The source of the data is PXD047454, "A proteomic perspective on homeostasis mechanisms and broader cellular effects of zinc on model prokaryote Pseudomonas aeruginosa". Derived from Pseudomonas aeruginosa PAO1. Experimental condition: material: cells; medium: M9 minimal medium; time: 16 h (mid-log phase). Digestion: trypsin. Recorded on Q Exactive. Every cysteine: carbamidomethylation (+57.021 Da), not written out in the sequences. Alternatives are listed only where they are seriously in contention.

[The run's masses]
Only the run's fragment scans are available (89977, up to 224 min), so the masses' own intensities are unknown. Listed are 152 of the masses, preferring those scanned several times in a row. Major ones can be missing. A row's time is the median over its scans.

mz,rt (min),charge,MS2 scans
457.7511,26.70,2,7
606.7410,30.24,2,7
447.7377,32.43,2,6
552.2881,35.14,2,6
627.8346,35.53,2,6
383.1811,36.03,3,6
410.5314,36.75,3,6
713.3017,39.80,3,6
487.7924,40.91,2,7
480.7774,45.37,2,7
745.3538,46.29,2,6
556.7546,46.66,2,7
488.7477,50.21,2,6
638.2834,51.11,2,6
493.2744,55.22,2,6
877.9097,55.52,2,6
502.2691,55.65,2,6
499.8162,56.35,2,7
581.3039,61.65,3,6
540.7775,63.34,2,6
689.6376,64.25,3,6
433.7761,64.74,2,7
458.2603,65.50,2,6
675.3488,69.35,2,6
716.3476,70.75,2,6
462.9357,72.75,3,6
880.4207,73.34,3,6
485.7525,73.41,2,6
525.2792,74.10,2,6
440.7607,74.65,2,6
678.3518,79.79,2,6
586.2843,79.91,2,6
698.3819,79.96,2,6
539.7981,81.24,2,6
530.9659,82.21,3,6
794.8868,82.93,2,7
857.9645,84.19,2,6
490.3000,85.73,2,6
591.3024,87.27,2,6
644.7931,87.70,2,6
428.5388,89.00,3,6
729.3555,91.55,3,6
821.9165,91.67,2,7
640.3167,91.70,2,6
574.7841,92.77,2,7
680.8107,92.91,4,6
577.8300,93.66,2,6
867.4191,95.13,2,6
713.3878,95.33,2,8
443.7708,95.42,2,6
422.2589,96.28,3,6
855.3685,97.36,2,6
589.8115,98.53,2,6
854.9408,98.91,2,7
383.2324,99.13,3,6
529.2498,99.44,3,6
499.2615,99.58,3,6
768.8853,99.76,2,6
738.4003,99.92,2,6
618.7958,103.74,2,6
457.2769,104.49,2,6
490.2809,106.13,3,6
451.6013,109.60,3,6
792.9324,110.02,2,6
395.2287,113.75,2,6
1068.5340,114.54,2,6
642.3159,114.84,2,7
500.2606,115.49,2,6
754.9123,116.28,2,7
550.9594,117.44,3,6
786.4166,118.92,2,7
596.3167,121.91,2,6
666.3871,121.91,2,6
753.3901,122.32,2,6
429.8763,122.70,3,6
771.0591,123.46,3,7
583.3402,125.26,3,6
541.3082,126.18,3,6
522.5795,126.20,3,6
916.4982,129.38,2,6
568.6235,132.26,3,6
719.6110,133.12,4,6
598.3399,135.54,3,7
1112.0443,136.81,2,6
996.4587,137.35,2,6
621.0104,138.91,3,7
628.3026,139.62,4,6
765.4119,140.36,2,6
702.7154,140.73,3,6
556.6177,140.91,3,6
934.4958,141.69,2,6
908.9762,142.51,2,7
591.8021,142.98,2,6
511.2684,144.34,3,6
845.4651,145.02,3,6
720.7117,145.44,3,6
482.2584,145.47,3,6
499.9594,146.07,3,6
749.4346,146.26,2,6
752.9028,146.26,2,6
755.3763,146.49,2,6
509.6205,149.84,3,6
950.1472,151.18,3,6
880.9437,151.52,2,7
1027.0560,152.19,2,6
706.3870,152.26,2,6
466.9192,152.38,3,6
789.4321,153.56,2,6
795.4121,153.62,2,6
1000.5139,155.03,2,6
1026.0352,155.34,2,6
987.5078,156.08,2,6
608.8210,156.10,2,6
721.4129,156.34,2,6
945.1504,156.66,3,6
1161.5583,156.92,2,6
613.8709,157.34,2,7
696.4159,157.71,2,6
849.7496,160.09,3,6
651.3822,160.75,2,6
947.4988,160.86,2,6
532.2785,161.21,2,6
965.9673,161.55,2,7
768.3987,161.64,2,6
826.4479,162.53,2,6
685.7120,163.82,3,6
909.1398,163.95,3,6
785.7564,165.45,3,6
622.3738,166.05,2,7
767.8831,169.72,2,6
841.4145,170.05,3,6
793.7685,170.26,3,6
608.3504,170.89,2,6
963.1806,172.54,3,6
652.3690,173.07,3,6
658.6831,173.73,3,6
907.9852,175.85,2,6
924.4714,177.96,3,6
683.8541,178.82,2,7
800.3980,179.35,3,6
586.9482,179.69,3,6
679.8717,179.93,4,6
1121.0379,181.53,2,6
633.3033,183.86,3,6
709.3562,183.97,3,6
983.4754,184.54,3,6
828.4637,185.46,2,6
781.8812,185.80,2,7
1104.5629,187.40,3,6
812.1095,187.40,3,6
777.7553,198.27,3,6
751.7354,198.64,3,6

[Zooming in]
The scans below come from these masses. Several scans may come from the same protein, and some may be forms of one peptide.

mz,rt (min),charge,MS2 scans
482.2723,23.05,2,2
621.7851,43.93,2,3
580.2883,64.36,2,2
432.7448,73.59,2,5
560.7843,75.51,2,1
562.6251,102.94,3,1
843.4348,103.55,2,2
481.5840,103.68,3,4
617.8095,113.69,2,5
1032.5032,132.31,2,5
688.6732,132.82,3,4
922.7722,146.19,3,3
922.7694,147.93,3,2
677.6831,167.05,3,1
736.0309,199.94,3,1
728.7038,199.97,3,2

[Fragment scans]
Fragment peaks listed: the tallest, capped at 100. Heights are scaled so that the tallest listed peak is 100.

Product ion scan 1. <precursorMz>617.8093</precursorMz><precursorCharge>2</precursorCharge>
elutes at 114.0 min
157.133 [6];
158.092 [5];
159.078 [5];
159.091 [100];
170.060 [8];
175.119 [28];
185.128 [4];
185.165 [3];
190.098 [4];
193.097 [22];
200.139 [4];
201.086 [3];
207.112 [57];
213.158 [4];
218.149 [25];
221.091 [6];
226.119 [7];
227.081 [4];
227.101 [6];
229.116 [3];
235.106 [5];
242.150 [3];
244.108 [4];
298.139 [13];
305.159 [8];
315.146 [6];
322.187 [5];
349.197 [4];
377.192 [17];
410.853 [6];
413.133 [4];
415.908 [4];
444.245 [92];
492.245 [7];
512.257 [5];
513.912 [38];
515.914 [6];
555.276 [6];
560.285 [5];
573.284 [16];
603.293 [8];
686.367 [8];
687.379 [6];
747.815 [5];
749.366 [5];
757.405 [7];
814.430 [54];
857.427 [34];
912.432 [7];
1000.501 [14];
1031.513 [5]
Best match: AYWGALEPEAK - very high, 99%
Source protein: dTDP-glucose 4,6-dehydratase (rmlB, Q9HU24)
Ions assigned: 157.133 is int AL-CO, 159.091 is imm W, 185.128 is int AL, 200.139 is y2-H2O, 201.086 is int EA, 207.112 is a2, 218.149 is y2, 227.101 is int EP, 235.106 is b2, 242.150 is int GAL, 244.108 is int WG, 298.139 is int PEA, 444.245 is y4, 492.245 is y9-NH3++, 555.276 is y5-H2O, 573.284 is y5, 686.367 is y6, 757.405 is y7, 814.430 is y8, 1000.501 is y9

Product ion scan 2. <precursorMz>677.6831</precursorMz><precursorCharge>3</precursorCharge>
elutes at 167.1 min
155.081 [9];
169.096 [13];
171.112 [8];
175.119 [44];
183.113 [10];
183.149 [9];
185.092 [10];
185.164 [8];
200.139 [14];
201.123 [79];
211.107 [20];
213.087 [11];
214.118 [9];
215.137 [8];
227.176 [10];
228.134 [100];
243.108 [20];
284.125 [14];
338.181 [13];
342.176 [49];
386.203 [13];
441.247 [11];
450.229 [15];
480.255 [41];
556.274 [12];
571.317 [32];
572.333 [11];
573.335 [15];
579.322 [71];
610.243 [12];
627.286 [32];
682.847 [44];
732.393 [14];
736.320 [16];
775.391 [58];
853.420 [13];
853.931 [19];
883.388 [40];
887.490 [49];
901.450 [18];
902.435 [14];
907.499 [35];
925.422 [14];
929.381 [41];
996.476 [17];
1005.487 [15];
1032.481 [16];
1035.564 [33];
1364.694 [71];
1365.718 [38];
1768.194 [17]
Best match: SIHGPEDFIQTNIVGTFR - very high, 99%
Source protein: dTDP-glucose 4,6-dehydratase (rmlB, Q9HU24)
Ions assigned: 175.119 is y1, 183.113 is b2-H2O, 201.123 is b2, 284.125 is int GPE, 338.181 is b3, 480.255 is y4, 579.322 is y5, 736.320 is b7, 883.388 is b8, 907.499 is y8, 996.476 is b9, 1035.564 is y9

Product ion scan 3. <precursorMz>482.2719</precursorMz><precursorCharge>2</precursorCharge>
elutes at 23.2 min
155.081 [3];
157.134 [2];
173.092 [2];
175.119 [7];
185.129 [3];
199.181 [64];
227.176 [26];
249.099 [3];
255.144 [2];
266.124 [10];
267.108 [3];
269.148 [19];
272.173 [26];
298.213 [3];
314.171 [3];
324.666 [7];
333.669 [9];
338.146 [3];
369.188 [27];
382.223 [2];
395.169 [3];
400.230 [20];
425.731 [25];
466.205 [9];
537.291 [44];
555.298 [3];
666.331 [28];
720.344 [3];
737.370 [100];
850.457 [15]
Best match: LLAEHQPR - very high, 99%
Source protein: dTDP-glucose 4,6-dehydratase (rmlB, Q9HU24)
Ions assigned: 157.134 is int LA-CO, 175.119 is y1, 185.129 is int LA, 199.181 is a2, 227.176 is b2, 249.099 is int EH-H2O, 255.144 is y2-NH3, 266.124 is int HQ, 267.108 is int EH, 269.148 is y4++, 272.173 is y2, 298.213 is b3, 314.171 is int LAE, 324.666 is y5-H2O++, 333.669 is y5++, 338.146 is int AEH, 369.188 is y6++, 382.223 is y3-H2O, 395.169 is int EHQ, 400.230 is y3, 425.731 is y7++, 466.205 is int AEHQ, 537.291 is y4, 666.331 is y5, 720.344 is y6-NH3, 737.370 is y6, 850.457 is y7

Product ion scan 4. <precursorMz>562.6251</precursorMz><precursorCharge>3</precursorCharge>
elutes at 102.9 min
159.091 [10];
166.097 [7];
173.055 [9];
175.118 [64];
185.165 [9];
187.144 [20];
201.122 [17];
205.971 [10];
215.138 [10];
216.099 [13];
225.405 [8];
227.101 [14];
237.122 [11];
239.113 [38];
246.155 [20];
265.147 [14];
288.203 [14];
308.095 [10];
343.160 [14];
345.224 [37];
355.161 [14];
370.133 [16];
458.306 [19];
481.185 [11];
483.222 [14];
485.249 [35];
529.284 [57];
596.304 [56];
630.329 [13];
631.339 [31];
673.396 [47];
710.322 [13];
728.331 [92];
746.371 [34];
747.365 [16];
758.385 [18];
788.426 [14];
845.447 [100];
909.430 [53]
Best match: HTFVAGDIGDSQLVAR - very high, 99%
Source protein: dTDP-glucose 4,6-dehydratase (rmlB, Q9HU24)
Ions assigned: 173.055 is int GD, 175.118 is y1, 216.099 is int SQ, 239.113 is b2, 246.155 is y2, 343.160 is int VAGD, 345.224 is y3, 458.306 is y4, 485.249 is b4, 673.396 is y6, 710.322 is b7-H2O, 728.331 is b7, 747.365 is b15-H2O++, 788.426 is y7, 845.447 is y8

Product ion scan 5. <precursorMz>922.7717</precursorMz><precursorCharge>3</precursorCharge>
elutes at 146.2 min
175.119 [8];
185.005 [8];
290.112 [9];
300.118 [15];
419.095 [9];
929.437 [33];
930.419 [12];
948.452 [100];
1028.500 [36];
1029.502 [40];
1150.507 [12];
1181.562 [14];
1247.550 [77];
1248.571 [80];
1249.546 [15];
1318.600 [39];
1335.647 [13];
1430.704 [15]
Best match: FLHVSTDEVYGSLAPSDPAFTENNR - high, 90%
Source protein: dTDP-glucose 4,6-dehydratase (rmlB, Q9HU24)
Ions assigned: 175.119 is y1, 300.118 is int PSD, 929.437 is b8, 948.452 is y8, 1028.500 is b9, 1029.502 is b9 13C, 1150.507 is y10, 1247.550 is y11, 1248.571 is b11, 1318.600 is y12, 1430.704 is b13-H2O

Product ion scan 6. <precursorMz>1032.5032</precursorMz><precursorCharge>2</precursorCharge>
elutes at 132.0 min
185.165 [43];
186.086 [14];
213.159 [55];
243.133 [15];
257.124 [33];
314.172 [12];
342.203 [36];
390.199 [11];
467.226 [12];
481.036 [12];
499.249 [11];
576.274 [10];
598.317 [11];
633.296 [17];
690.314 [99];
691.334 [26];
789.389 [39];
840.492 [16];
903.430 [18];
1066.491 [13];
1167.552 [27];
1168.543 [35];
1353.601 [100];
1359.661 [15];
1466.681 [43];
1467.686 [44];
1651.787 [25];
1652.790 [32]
Best match: VLEAGQLGETYNVGGWNEK - very high, 99%
Source protein: dTDP-glucose 4,6-dehydratase (rmlB, Q9HU24)
Ions assigned: 185.165 is a2, 186.086 is int GQ, 213.159 is b2, 243.133 is int LE, 257.124 is int AGQ, 314.172 is int LEA, 342.203 is b3, 390.199 is y3, 576.274 is y4, 598.317 is b6, 633.296 is y5, 690.314 is y6, 789.389 is y7, 903.430 is y8, 1066.491 is y9, 1167.552 is y10, 1353.601 is y12, 1466.681 is y13, 1467.686 is y13 13C, 1651.787 is y15, 1652.790 is y15 13C

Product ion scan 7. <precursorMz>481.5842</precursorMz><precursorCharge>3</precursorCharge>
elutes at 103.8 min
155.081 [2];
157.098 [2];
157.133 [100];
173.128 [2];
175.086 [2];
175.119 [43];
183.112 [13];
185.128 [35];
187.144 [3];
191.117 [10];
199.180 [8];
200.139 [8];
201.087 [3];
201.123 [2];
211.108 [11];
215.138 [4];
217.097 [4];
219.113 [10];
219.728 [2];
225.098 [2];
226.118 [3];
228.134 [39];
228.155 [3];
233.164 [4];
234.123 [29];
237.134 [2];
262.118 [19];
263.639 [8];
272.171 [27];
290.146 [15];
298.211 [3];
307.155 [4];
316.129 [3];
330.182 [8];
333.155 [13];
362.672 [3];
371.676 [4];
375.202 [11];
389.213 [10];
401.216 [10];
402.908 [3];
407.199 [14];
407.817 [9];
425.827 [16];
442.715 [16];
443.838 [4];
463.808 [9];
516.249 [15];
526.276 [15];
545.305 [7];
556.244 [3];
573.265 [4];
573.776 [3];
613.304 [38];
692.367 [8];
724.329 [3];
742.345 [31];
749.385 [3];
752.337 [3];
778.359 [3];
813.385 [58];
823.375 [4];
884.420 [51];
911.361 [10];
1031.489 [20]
Best match: AILNFAAESHVDR - very high, 99%
Source protein: dTDP-glucose 4,6-dehydratase (rmlB, Q9HU24)
Ions assigned: 157.133 is a2, 175.119 is y1, 185.128 is b2, 191.117 is int FA-CO, 200.139 is int LN-CO, 201.087 is int AE, 219.113 is int FA, 225.098 is int SH, 228.134 is int LN, 234.123 is int NF-CO, 237.134 is int HV, 262.118 is int NF, 263.639 is y4++, 290.146 is y2, 298.211 is b3, 307.155 is y5++, 333.155 is int NFA, 362.672 is y6-H2O++, 371.676 is y6++, 375.202 is int LNF, 389.213 is y3, 407.199 is y7++, 442.715 is y8++, 516.249 is y9++, 526.276 is y4, 573.265 is y10++, 613.304 is y5, 724.329 is y6-H2O, 742.345 is y6, 813.385 is y7, 884.420 is y8, 1031.489 is y9

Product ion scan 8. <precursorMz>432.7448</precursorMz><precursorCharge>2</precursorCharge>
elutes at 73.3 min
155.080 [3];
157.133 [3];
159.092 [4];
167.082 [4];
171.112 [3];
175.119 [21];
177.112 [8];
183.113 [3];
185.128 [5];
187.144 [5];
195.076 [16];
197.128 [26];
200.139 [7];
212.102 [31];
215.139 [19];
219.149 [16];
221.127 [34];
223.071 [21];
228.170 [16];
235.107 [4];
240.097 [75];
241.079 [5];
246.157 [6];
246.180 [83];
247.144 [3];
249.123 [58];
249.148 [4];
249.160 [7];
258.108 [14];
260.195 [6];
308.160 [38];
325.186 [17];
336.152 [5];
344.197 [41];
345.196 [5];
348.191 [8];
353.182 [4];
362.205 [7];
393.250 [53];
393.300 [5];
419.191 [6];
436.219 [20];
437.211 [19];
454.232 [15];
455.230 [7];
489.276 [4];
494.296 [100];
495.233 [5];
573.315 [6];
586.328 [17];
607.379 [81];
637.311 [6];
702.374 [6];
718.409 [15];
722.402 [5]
Best match: EQITFVK - very high, 99%
Source protein: dTDP-glucose 4,6-dehydratase (rmlB, Q9HU24)
Ions assigned: 187.144 is int IT-CO, 197.128 is int IT-H2O, 215.139 is int IT, 219.149 is int FV-CO, 221.127 is int TF-CO, 228.170 is y2-H2O, 240.097 is b2-H2O, 241.079 is b2-NH3, 246.180 is y2, 247.144 is int FV, 249.123 is int TF, 258.108 is b2, 344.197 is int ITF-H2O, 348.191 is int TFV, 353.182 is b3-H2O, 362.205 is int ITF, 393.250 is y3, 454.232 is b4-H2O, 494.296 is y4, 607.379 is y5, 718.409 is y6-NH3

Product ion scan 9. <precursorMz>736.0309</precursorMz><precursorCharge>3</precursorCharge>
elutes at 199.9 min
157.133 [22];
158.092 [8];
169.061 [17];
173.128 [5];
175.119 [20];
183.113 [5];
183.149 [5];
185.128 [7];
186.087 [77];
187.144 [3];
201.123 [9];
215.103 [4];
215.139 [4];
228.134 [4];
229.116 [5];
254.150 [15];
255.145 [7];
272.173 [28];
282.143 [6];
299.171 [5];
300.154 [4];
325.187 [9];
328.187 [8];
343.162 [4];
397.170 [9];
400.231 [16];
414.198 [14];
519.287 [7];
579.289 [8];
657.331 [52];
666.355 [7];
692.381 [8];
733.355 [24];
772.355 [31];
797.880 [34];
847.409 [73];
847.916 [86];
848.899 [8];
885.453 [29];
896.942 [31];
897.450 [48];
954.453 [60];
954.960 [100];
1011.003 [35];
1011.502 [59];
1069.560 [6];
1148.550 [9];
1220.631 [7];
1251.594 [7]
Best match: ANLDVVETLCAILDQEQPR with a sodium ion in place of a proton (+21.982 Da); the site is not settled - high, 90%
Source protein: dTDP-glucose 4,6-dehydratase (rmlB, Q9HU24)
Ions assigned: 157.133 is int AI-CO, 158.092 is a2, 169.061 is b2-NH3, 175.119 is y1, 185.128 is int AI, 186.087 is b2, 187.144 is int TL-CO, 201.123 is int LD-CO, 215.103 is int DV, 215.139 is int TL, 228.134 is int NL, 229.116 is int LD, 255.145 is y2-NH3, 272.173 is y2, 282.143 is b3-NH3, 299.171 is b3, 328.187 is int LDV, 343.162 is int NLD, 397.170 is b4-NH3, 400.231 is y3, 414.198 is b4, 657.331 is y5, 772.355 is y6, 797.880 is y13++, 847.409 is y14++, 847.916 is y14++ 13C, 885.453 is y7, 896.942 is y15++, 897.450 is y15++ 13C, 954.453 is y16++, 954.960 is y16++ 13C, 1011.003 is y17++, 1011.502 is y17++ 13C, 1069.560 is y9

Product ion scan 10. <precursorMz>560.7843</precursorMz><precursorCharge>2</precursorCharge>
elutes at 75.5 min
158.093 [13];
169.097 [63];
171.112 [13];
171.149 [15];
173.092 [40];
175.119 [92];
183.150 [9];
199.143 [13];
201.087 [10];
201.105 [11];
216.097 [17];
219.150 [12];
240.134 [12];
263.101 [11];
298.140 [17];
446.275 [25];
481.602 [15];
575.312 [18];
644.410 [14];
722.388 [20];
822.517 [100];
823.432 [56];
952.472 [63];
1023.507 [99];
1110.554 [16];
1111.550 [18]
Best match: PAETFETGIR - very high, 99%
Source protein: dTDP-glucose 4,6-dehydratase (rmlB, Q9HU24)
Ions assigned: 158.093 is y1-NH3, 169.097 is b2, 171.112 is int GI, 173.092 is int AE-CO, 175.119 is y1, 201.087 is int AE, 298.140 is b3, 446.275 is y4, 575.312 is y5, 722.388 is y6, 823.432 is y7, 952.472 is y8, 1023.507 is y9

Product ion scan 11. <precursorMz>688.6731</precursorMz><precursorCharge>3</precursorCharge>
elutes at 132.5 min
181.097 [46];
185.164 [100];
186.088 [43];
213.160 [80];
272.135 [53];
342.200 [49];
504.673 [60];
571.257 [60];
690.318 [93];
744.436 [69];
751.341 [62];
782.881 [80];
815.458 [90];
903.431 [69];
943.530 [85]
The same neutral mass as scan 6, at another charge. The peaks in common include that scan's b2, b3, y6 and y8.
Best match: VLEAGQLGETYNVGGWNEK - low, 60%
Source protein: dTDP-glucose 4,6-dehydratase (rmlB, Q9HU24), if the peptide is right
Ions assigned: 185.164 is a2, 213.160 is b2, 342.200 is b3, 690.318 is y6, 903.431 is y8

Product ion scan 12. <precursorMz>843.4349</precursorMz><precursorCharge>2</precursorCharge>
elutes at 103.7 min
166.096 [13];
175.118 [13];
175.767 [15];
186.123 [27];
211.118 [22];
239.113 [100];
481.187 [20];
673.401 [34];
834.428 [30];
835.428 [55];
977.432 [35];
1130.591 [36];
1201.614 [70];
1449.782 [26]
The same neutral mass as scan 4, in a different charge state. Recurring here: scan 4's b2, y1 and y6.
Best match: HTFVAGDIGDSQLVAR - high, 90%
Source protein: dTDP-glucose 4,6-dehydratase (rmlB, Q9HU24)
Ions assigned: 175.118 is y1, 211.118 is a2, 239.113 is b2, 673.401 is y6, 834.428 is prec-H2O++, 1130.591 is y11, 1201.614 is y12

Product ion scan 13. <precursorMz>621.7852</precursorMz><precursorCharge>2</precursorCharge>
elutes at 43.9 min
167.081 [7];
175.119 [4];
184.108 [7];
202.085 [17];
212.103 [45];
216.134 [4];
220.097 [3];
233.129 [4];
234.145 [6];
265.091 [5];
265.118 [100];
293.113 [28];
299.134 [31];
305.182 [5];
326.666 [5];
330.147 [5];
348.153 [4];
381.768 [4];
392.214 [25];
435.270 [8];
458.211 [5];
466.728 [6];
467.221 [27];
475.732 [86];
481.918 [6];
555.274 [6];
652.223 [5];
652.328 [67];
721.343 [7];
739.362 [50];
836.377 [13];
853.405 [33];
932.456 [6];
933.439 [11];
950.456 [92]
Best match: YEPNSPYSASK - very high, 99%
Source protein: dTDP-glucose 4,6-dehydratase (rmlB, Q9HU24)
Ions assigned: 184.108 is int PN-CO, 212.103 is int PN, 216.134 is y2-H2O, 234.145 is y2, 265.118 is a2, 293.113 is b2, 299.134 is int PNS, 305.182 is y3, 326.666 is y6++, 330.147 is int SPY-H2O, 348.153 is int SPY, 392.214 is y4, 466.728 is y9-H2O++, 467.221 is y9-NH3++, 475.732 is y9++, 555.274 is y5, 652.328 is y6, 739.362 is y7, 836.377 is y8-NH3, 853.405 is y8, 933.439 is y9-NH3, 950.456 is y9

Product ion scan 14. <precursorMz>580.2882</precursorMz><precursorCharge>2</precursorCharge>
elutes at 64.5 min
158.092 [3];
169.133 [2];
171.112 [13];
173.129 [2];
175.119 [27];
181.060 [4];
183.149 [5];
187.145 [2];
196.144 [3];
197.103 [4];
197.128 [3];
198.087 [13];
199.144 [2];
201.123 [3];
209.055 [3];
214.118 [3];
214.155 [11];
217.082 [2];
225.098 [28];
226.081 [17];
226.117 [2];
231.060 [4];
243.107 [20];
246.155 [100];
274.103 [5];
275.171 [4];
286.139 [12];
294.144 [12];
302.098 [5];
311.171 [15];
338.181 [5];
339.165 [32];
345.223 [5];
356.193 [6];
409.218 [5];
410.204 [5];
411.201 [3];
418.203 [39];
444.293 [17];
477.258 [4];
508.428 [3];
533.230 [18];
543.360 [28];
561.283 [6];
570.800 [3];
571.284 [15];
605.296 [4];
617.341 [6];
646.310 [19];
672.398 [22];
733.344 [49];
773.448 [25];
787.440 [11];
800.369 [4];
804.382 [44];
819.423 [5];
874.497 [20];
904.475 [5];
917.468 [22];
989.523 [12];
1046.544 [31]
Best match: QNLASLDGDAR - very high, 99%
Source protein: dTDP-glucose 4,6-dehydratase (rmlB, Q9HU24)
Ions assigned: 158.092 is y1-NH3, 173.129 is int SL-CO, 175.119 is y1, 201.123 is int SL, 225.098 is b2-H2O, 226.081 is b2-NH3, 243.107 is b2, 246.155 is y2, 338.181 is b3-H2O, 339.165 is b3-NH3, 356.193 is b3, 409.218 is b4-H2O, 410.204 is b4-NH3, 418.203 is y4, 533.230 is y5, 571.284 is prec-H2O++, 646.310 is y6, 733.344 is y7, 804.382 is y8, 917.468 is y9
Another precursor seems to contribute: LGDTTEVVVAR (2+), giving 171.112 is b2, 286.139 is b3, 345.223 is y3, 444.293 is y4, 543.360 is y5, 672.398 is y6, 773.448 is y7, 874.497 is y8, 989.523 is y9, 1046.544 is y10

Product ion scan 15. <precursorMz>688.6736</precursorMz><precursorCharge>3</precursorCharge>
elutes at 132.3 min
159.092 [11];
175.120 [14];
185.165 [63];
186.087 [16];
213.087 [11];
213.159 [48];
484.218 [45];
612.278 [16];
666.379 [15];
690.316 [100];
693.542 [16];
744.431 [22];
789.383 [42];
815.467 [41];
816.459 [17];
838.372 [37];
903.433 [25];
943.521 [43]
Same neutral mass as scan 6, in a different charge state and at about the same time. Shared peaks include that scan's b2, y6, y7 and y8.
Best match: VLEAGQLGETYNVGGWNEK - low, 60%
Source protein: dTDP-glucose 4,6-dehydratase (rmlB, Q9HU24), if the peptide is right
Ions assigned: 159.092 is imm W, 185.165 is a2, 186.087 is int GQ, 213.159 is b2, 690.316 is y6, 789.383 is y7, 903.433 is y8
Another precursor seems to contribute: RDPDQPEFHQAVEEVLR (3+), giving 175.120 is y1, 484.218 is b4, 612.278 is b5, 815.467 is y7, 838.372 is b7, 943.521 is y8

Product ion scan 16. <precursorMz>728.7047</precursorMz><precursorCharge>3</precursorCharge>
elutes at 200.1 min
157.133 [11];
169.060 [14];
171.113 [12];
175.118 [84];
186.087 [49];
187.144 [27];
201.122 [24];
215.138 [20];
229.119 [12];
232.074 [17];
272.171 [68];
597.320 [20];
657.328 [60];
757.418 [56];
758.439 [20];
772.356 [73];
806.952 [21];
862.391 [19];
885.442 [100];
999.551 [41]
Compared with scan 9, the neutral mass is about 21.98 Da lighter. The peaks in common include that scan's b2, y1, y2, y5, y6 and y7.
Best match: ANLDVVETLCAILDQEQPR - high, 90%
Source protein: dTDP-glucose 4,6-dehydratase (rmlB, Q9HU24)
Ions assigned: 169.060 is b2-NH3, 175.118 is y1, 186.087 is b2, 187.144 is int TL-CO, 201.122 is int LD-CO, 215.138 is int TL, 229.119 is int LD, 232.074 is int CA, 272.171 is y2, 657.328 is y5, 772.356 is y6, 885.442 is y7

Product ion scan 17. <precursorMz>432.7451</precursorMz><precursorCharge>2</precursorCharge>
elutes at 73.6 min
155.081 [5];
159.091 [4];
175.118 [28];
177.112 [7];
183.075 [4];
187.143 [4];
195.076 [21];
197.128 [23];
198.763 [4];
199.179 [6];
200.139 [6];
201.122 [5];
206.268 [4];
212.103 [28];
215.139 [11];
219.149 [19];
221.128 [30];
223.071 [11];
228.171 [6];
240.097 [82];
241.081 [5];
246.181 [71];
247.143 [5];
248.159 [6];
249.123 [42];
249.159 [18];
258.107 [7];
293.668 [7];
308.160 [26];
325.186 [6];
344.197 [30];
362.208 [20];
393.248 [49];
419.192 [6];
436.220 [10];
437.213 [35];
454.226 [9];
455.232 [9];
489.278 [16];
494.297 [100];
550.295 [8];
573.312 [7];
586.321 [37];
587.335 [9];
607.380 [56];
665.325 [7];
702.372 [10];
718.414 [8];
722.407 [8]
The same precursor as scan 8 and at about the same time. The peaks in common include that scan's b2, y2, y3, y4 and y5.
Best match: EQITFVK - very high, 98%
Source protein: dTDP-glucose 4,6-dehydratase (rmlB, Q9HU24)
Ions assigned: 187.143 is int IT-CO, 197.128 is int IT-H2O, 215.139 is int IT, 219.149 is int FV-CO, 221.128 is int TF-CO, 228.171 is y2-H2O, 240.097 is b2-H2O, 241.081 is b2-NH3, 246.181 is y2, 247.143 is int FV, 249.123 is int TF, 258.107 is b2, 344.197 is int ITF-H2O, 362.208 is int ITF, 393.248 is y3, 454.226 is b4-H2O, 494.297 is y4, 607.380 is y5, 718.414 is y6-NH3

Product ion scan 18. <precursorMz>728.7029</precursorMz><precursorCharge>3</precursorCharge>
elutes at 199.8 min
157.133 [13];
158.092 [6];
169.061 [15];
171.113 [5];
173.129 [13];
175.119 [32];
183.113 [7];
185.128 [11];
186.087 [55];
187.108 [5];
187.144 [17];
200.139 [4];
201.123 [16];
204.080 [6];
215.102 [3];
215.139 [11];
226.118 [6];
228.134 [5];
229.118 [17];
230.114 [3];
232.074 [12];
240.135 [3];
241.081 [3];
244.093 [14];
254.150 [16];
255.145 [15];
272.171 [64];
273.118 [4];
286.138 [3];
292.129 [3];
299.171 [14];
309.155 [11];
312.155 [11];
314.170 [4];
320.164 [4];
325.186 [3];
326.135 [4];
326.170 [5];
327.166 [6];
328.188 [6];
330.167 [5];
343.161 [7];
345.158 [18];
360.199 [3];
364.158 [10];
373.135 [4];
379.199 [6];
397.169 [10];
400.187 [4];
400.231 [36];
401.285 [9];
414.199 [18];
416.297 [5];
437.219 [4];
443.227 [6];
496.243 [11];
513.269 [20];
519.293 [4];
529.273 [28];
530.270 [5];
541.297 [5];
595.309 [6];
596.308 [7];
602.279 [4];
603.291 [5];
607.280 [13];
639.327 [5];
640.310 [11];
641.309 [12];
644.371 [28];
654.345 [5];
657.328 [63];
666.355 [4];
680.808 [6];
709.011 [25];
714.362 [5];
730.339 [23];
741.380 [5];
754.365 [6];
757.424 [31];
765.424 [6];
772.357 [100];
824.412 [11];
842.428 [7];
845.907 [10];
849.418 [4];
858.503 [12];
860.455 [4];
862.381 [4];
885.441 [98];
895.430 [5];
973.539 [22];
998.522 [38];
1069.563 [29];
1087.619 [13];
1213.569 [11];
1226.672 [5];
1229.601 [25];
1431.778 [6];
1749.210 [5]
Same precursor as scan 16 and at about the same time. The peaks in common include scan 16's b2, y1, y2, y5, y6 and y7.
Best match: ANLDVVETLCAILDQEQPR - very high, 99%
Source protein: dTDP-glucose 4,6-dehydratase (rmlB, Q9HU24)
Ions assigned: 157.133 is int AI-CO, 158.092 is a2, 169.061 is b2-NH3, 175.119 is y1, 185.128 is int AI, 186.087 is b2, 187.108 is int DV-CO, 200.139 is int NL-CO, 201.123 is int LD-CO, 204.080 is int CA-CO, 215.102 is int DV, 226.118 is int QP, 228.134 is int NL, 229.118 is int LD, 232.074 is int CA, 244.093 is int DQ, 255.145 is y2-NH3, 272.171 is y2, 299.171 is b3, 312.155 is int VET-H2O, 314.170 is int DVV, 320.164 is y5-H2O++, 328.188 is int LDV, 330.167 is int VET, 343.161 is int NLD, 345.158 is int LCA, 373.135 is int DQE, 397.169 is b4-NH3, 400.231 is y3, 414.199 is b4, 443.227 is y7++, 496.243 is b5-NH3, 513.269 is b5, 529.273 is y4, 595.309 is b6-NH3, 639.327 is y5-H2O, 640.310 is y5-NH3, 657.328 is y5, 741.380 is b7, 772.357 is y6, 824.412 is b8-H2O, 842.428 is b8, 885.441 is y7, 998.522 is y8, 1069.563 is y9, 1229.601 is y10
Another precursor seems to contribute: TLADALEGADVFVGLSGANLLEPEDLKR (4+), giving 215.139 is b2, 416.297 is y3, 714.362 is b7, 757.424 is y6, 1226.672 is y10

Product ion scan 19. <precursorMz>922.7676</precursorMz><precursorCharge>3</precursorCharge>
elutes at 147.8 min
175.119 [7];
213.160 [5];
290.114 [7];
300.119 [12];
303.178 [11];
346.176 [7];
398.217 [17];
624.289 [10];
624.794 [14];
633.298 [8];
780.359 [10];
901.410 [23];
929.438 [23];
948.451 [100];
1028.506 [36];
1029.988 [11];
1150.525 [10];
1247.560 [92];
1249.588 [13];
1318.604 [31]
The same precursor as scan 5, but 2 min later. The peaks in common include that scan's b8, b9, y1, y8, y10, y11 and y12.
Best match: FLHVSTDEVYGSLAPSDPAFTENNR - high, 90%
Source protein: dTDP-glucose 4,6-dehydratase (rmlB, Q9HU24)
Ions assigned: 175.119 is y1, 300.119 is int PSD, 398.217 is b3, 624.289 is y11++, 624.794 is b11++, 633.298 is y5, 780.359 is y6, 929.438 is b8, 948.451 is y8, 1028.506 is b9, 1150.525 is y10, 1247.560 is y11, 1318.604 is y12

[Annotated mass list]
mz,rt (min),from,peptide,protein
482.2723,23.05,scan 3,LLAEHQPR,rmlB
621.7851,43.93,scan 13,YEPNSPYSASK,rmlB
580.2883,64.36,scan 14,QNLASLDGDAR,rmlB
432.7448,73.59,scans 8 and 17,EQITFVK,rmlB
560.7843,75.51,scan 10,PAETFETGIR,rmlB
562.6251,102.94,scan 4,HTFVAGDIGDSQLVAR,rmlB
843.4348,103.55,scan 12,HTFVAGDIGDSQLVAR,rmlB
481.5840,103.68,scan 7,AILNFAAESHVDR,rmlB
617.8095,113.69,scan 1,AYWGALEPEAK,rmlB
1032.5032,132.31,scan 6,VLEAGQLGETYNVGGWNEK,rmlB
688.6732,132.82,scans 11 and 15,VLEAGQLGETYNVGGWNEK (uncertain),"rmlB, if the peptide is right"
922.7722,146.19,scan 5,FLHVSTDEVYGSLAPSDPAFTENNR,rmlB
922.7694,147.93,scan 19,FLHVSTDEVYGSLAPSDPAFTENNR,rmlB
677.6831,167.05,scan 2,SIHGPEDFIQTNIVGTFR,rmlB
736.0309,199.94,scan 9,"ANLDVVETLCAILDQEQPR and a sodium ion in place of a proton (+21.982 Da), position not fixed by the fragments",rmlB
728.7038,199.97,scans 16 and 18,ANLDVVETLCAILDQEQPR,rmlB

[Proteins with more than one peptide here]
- Scans 1, 2, 3, 4, 5, 6, 7, 8, 9, 10, 12, 13, 14, 16, 17, 18 and 19: 12 peptides of dTDP-glucose 4,6-dehydratase (rmlB, Q9HU24). These scans cover residues 41-106, 113-123, 128-163, 238-275, 283-289 and 313-322 of its 352 residues. Scans 11 and 15 may belong here too.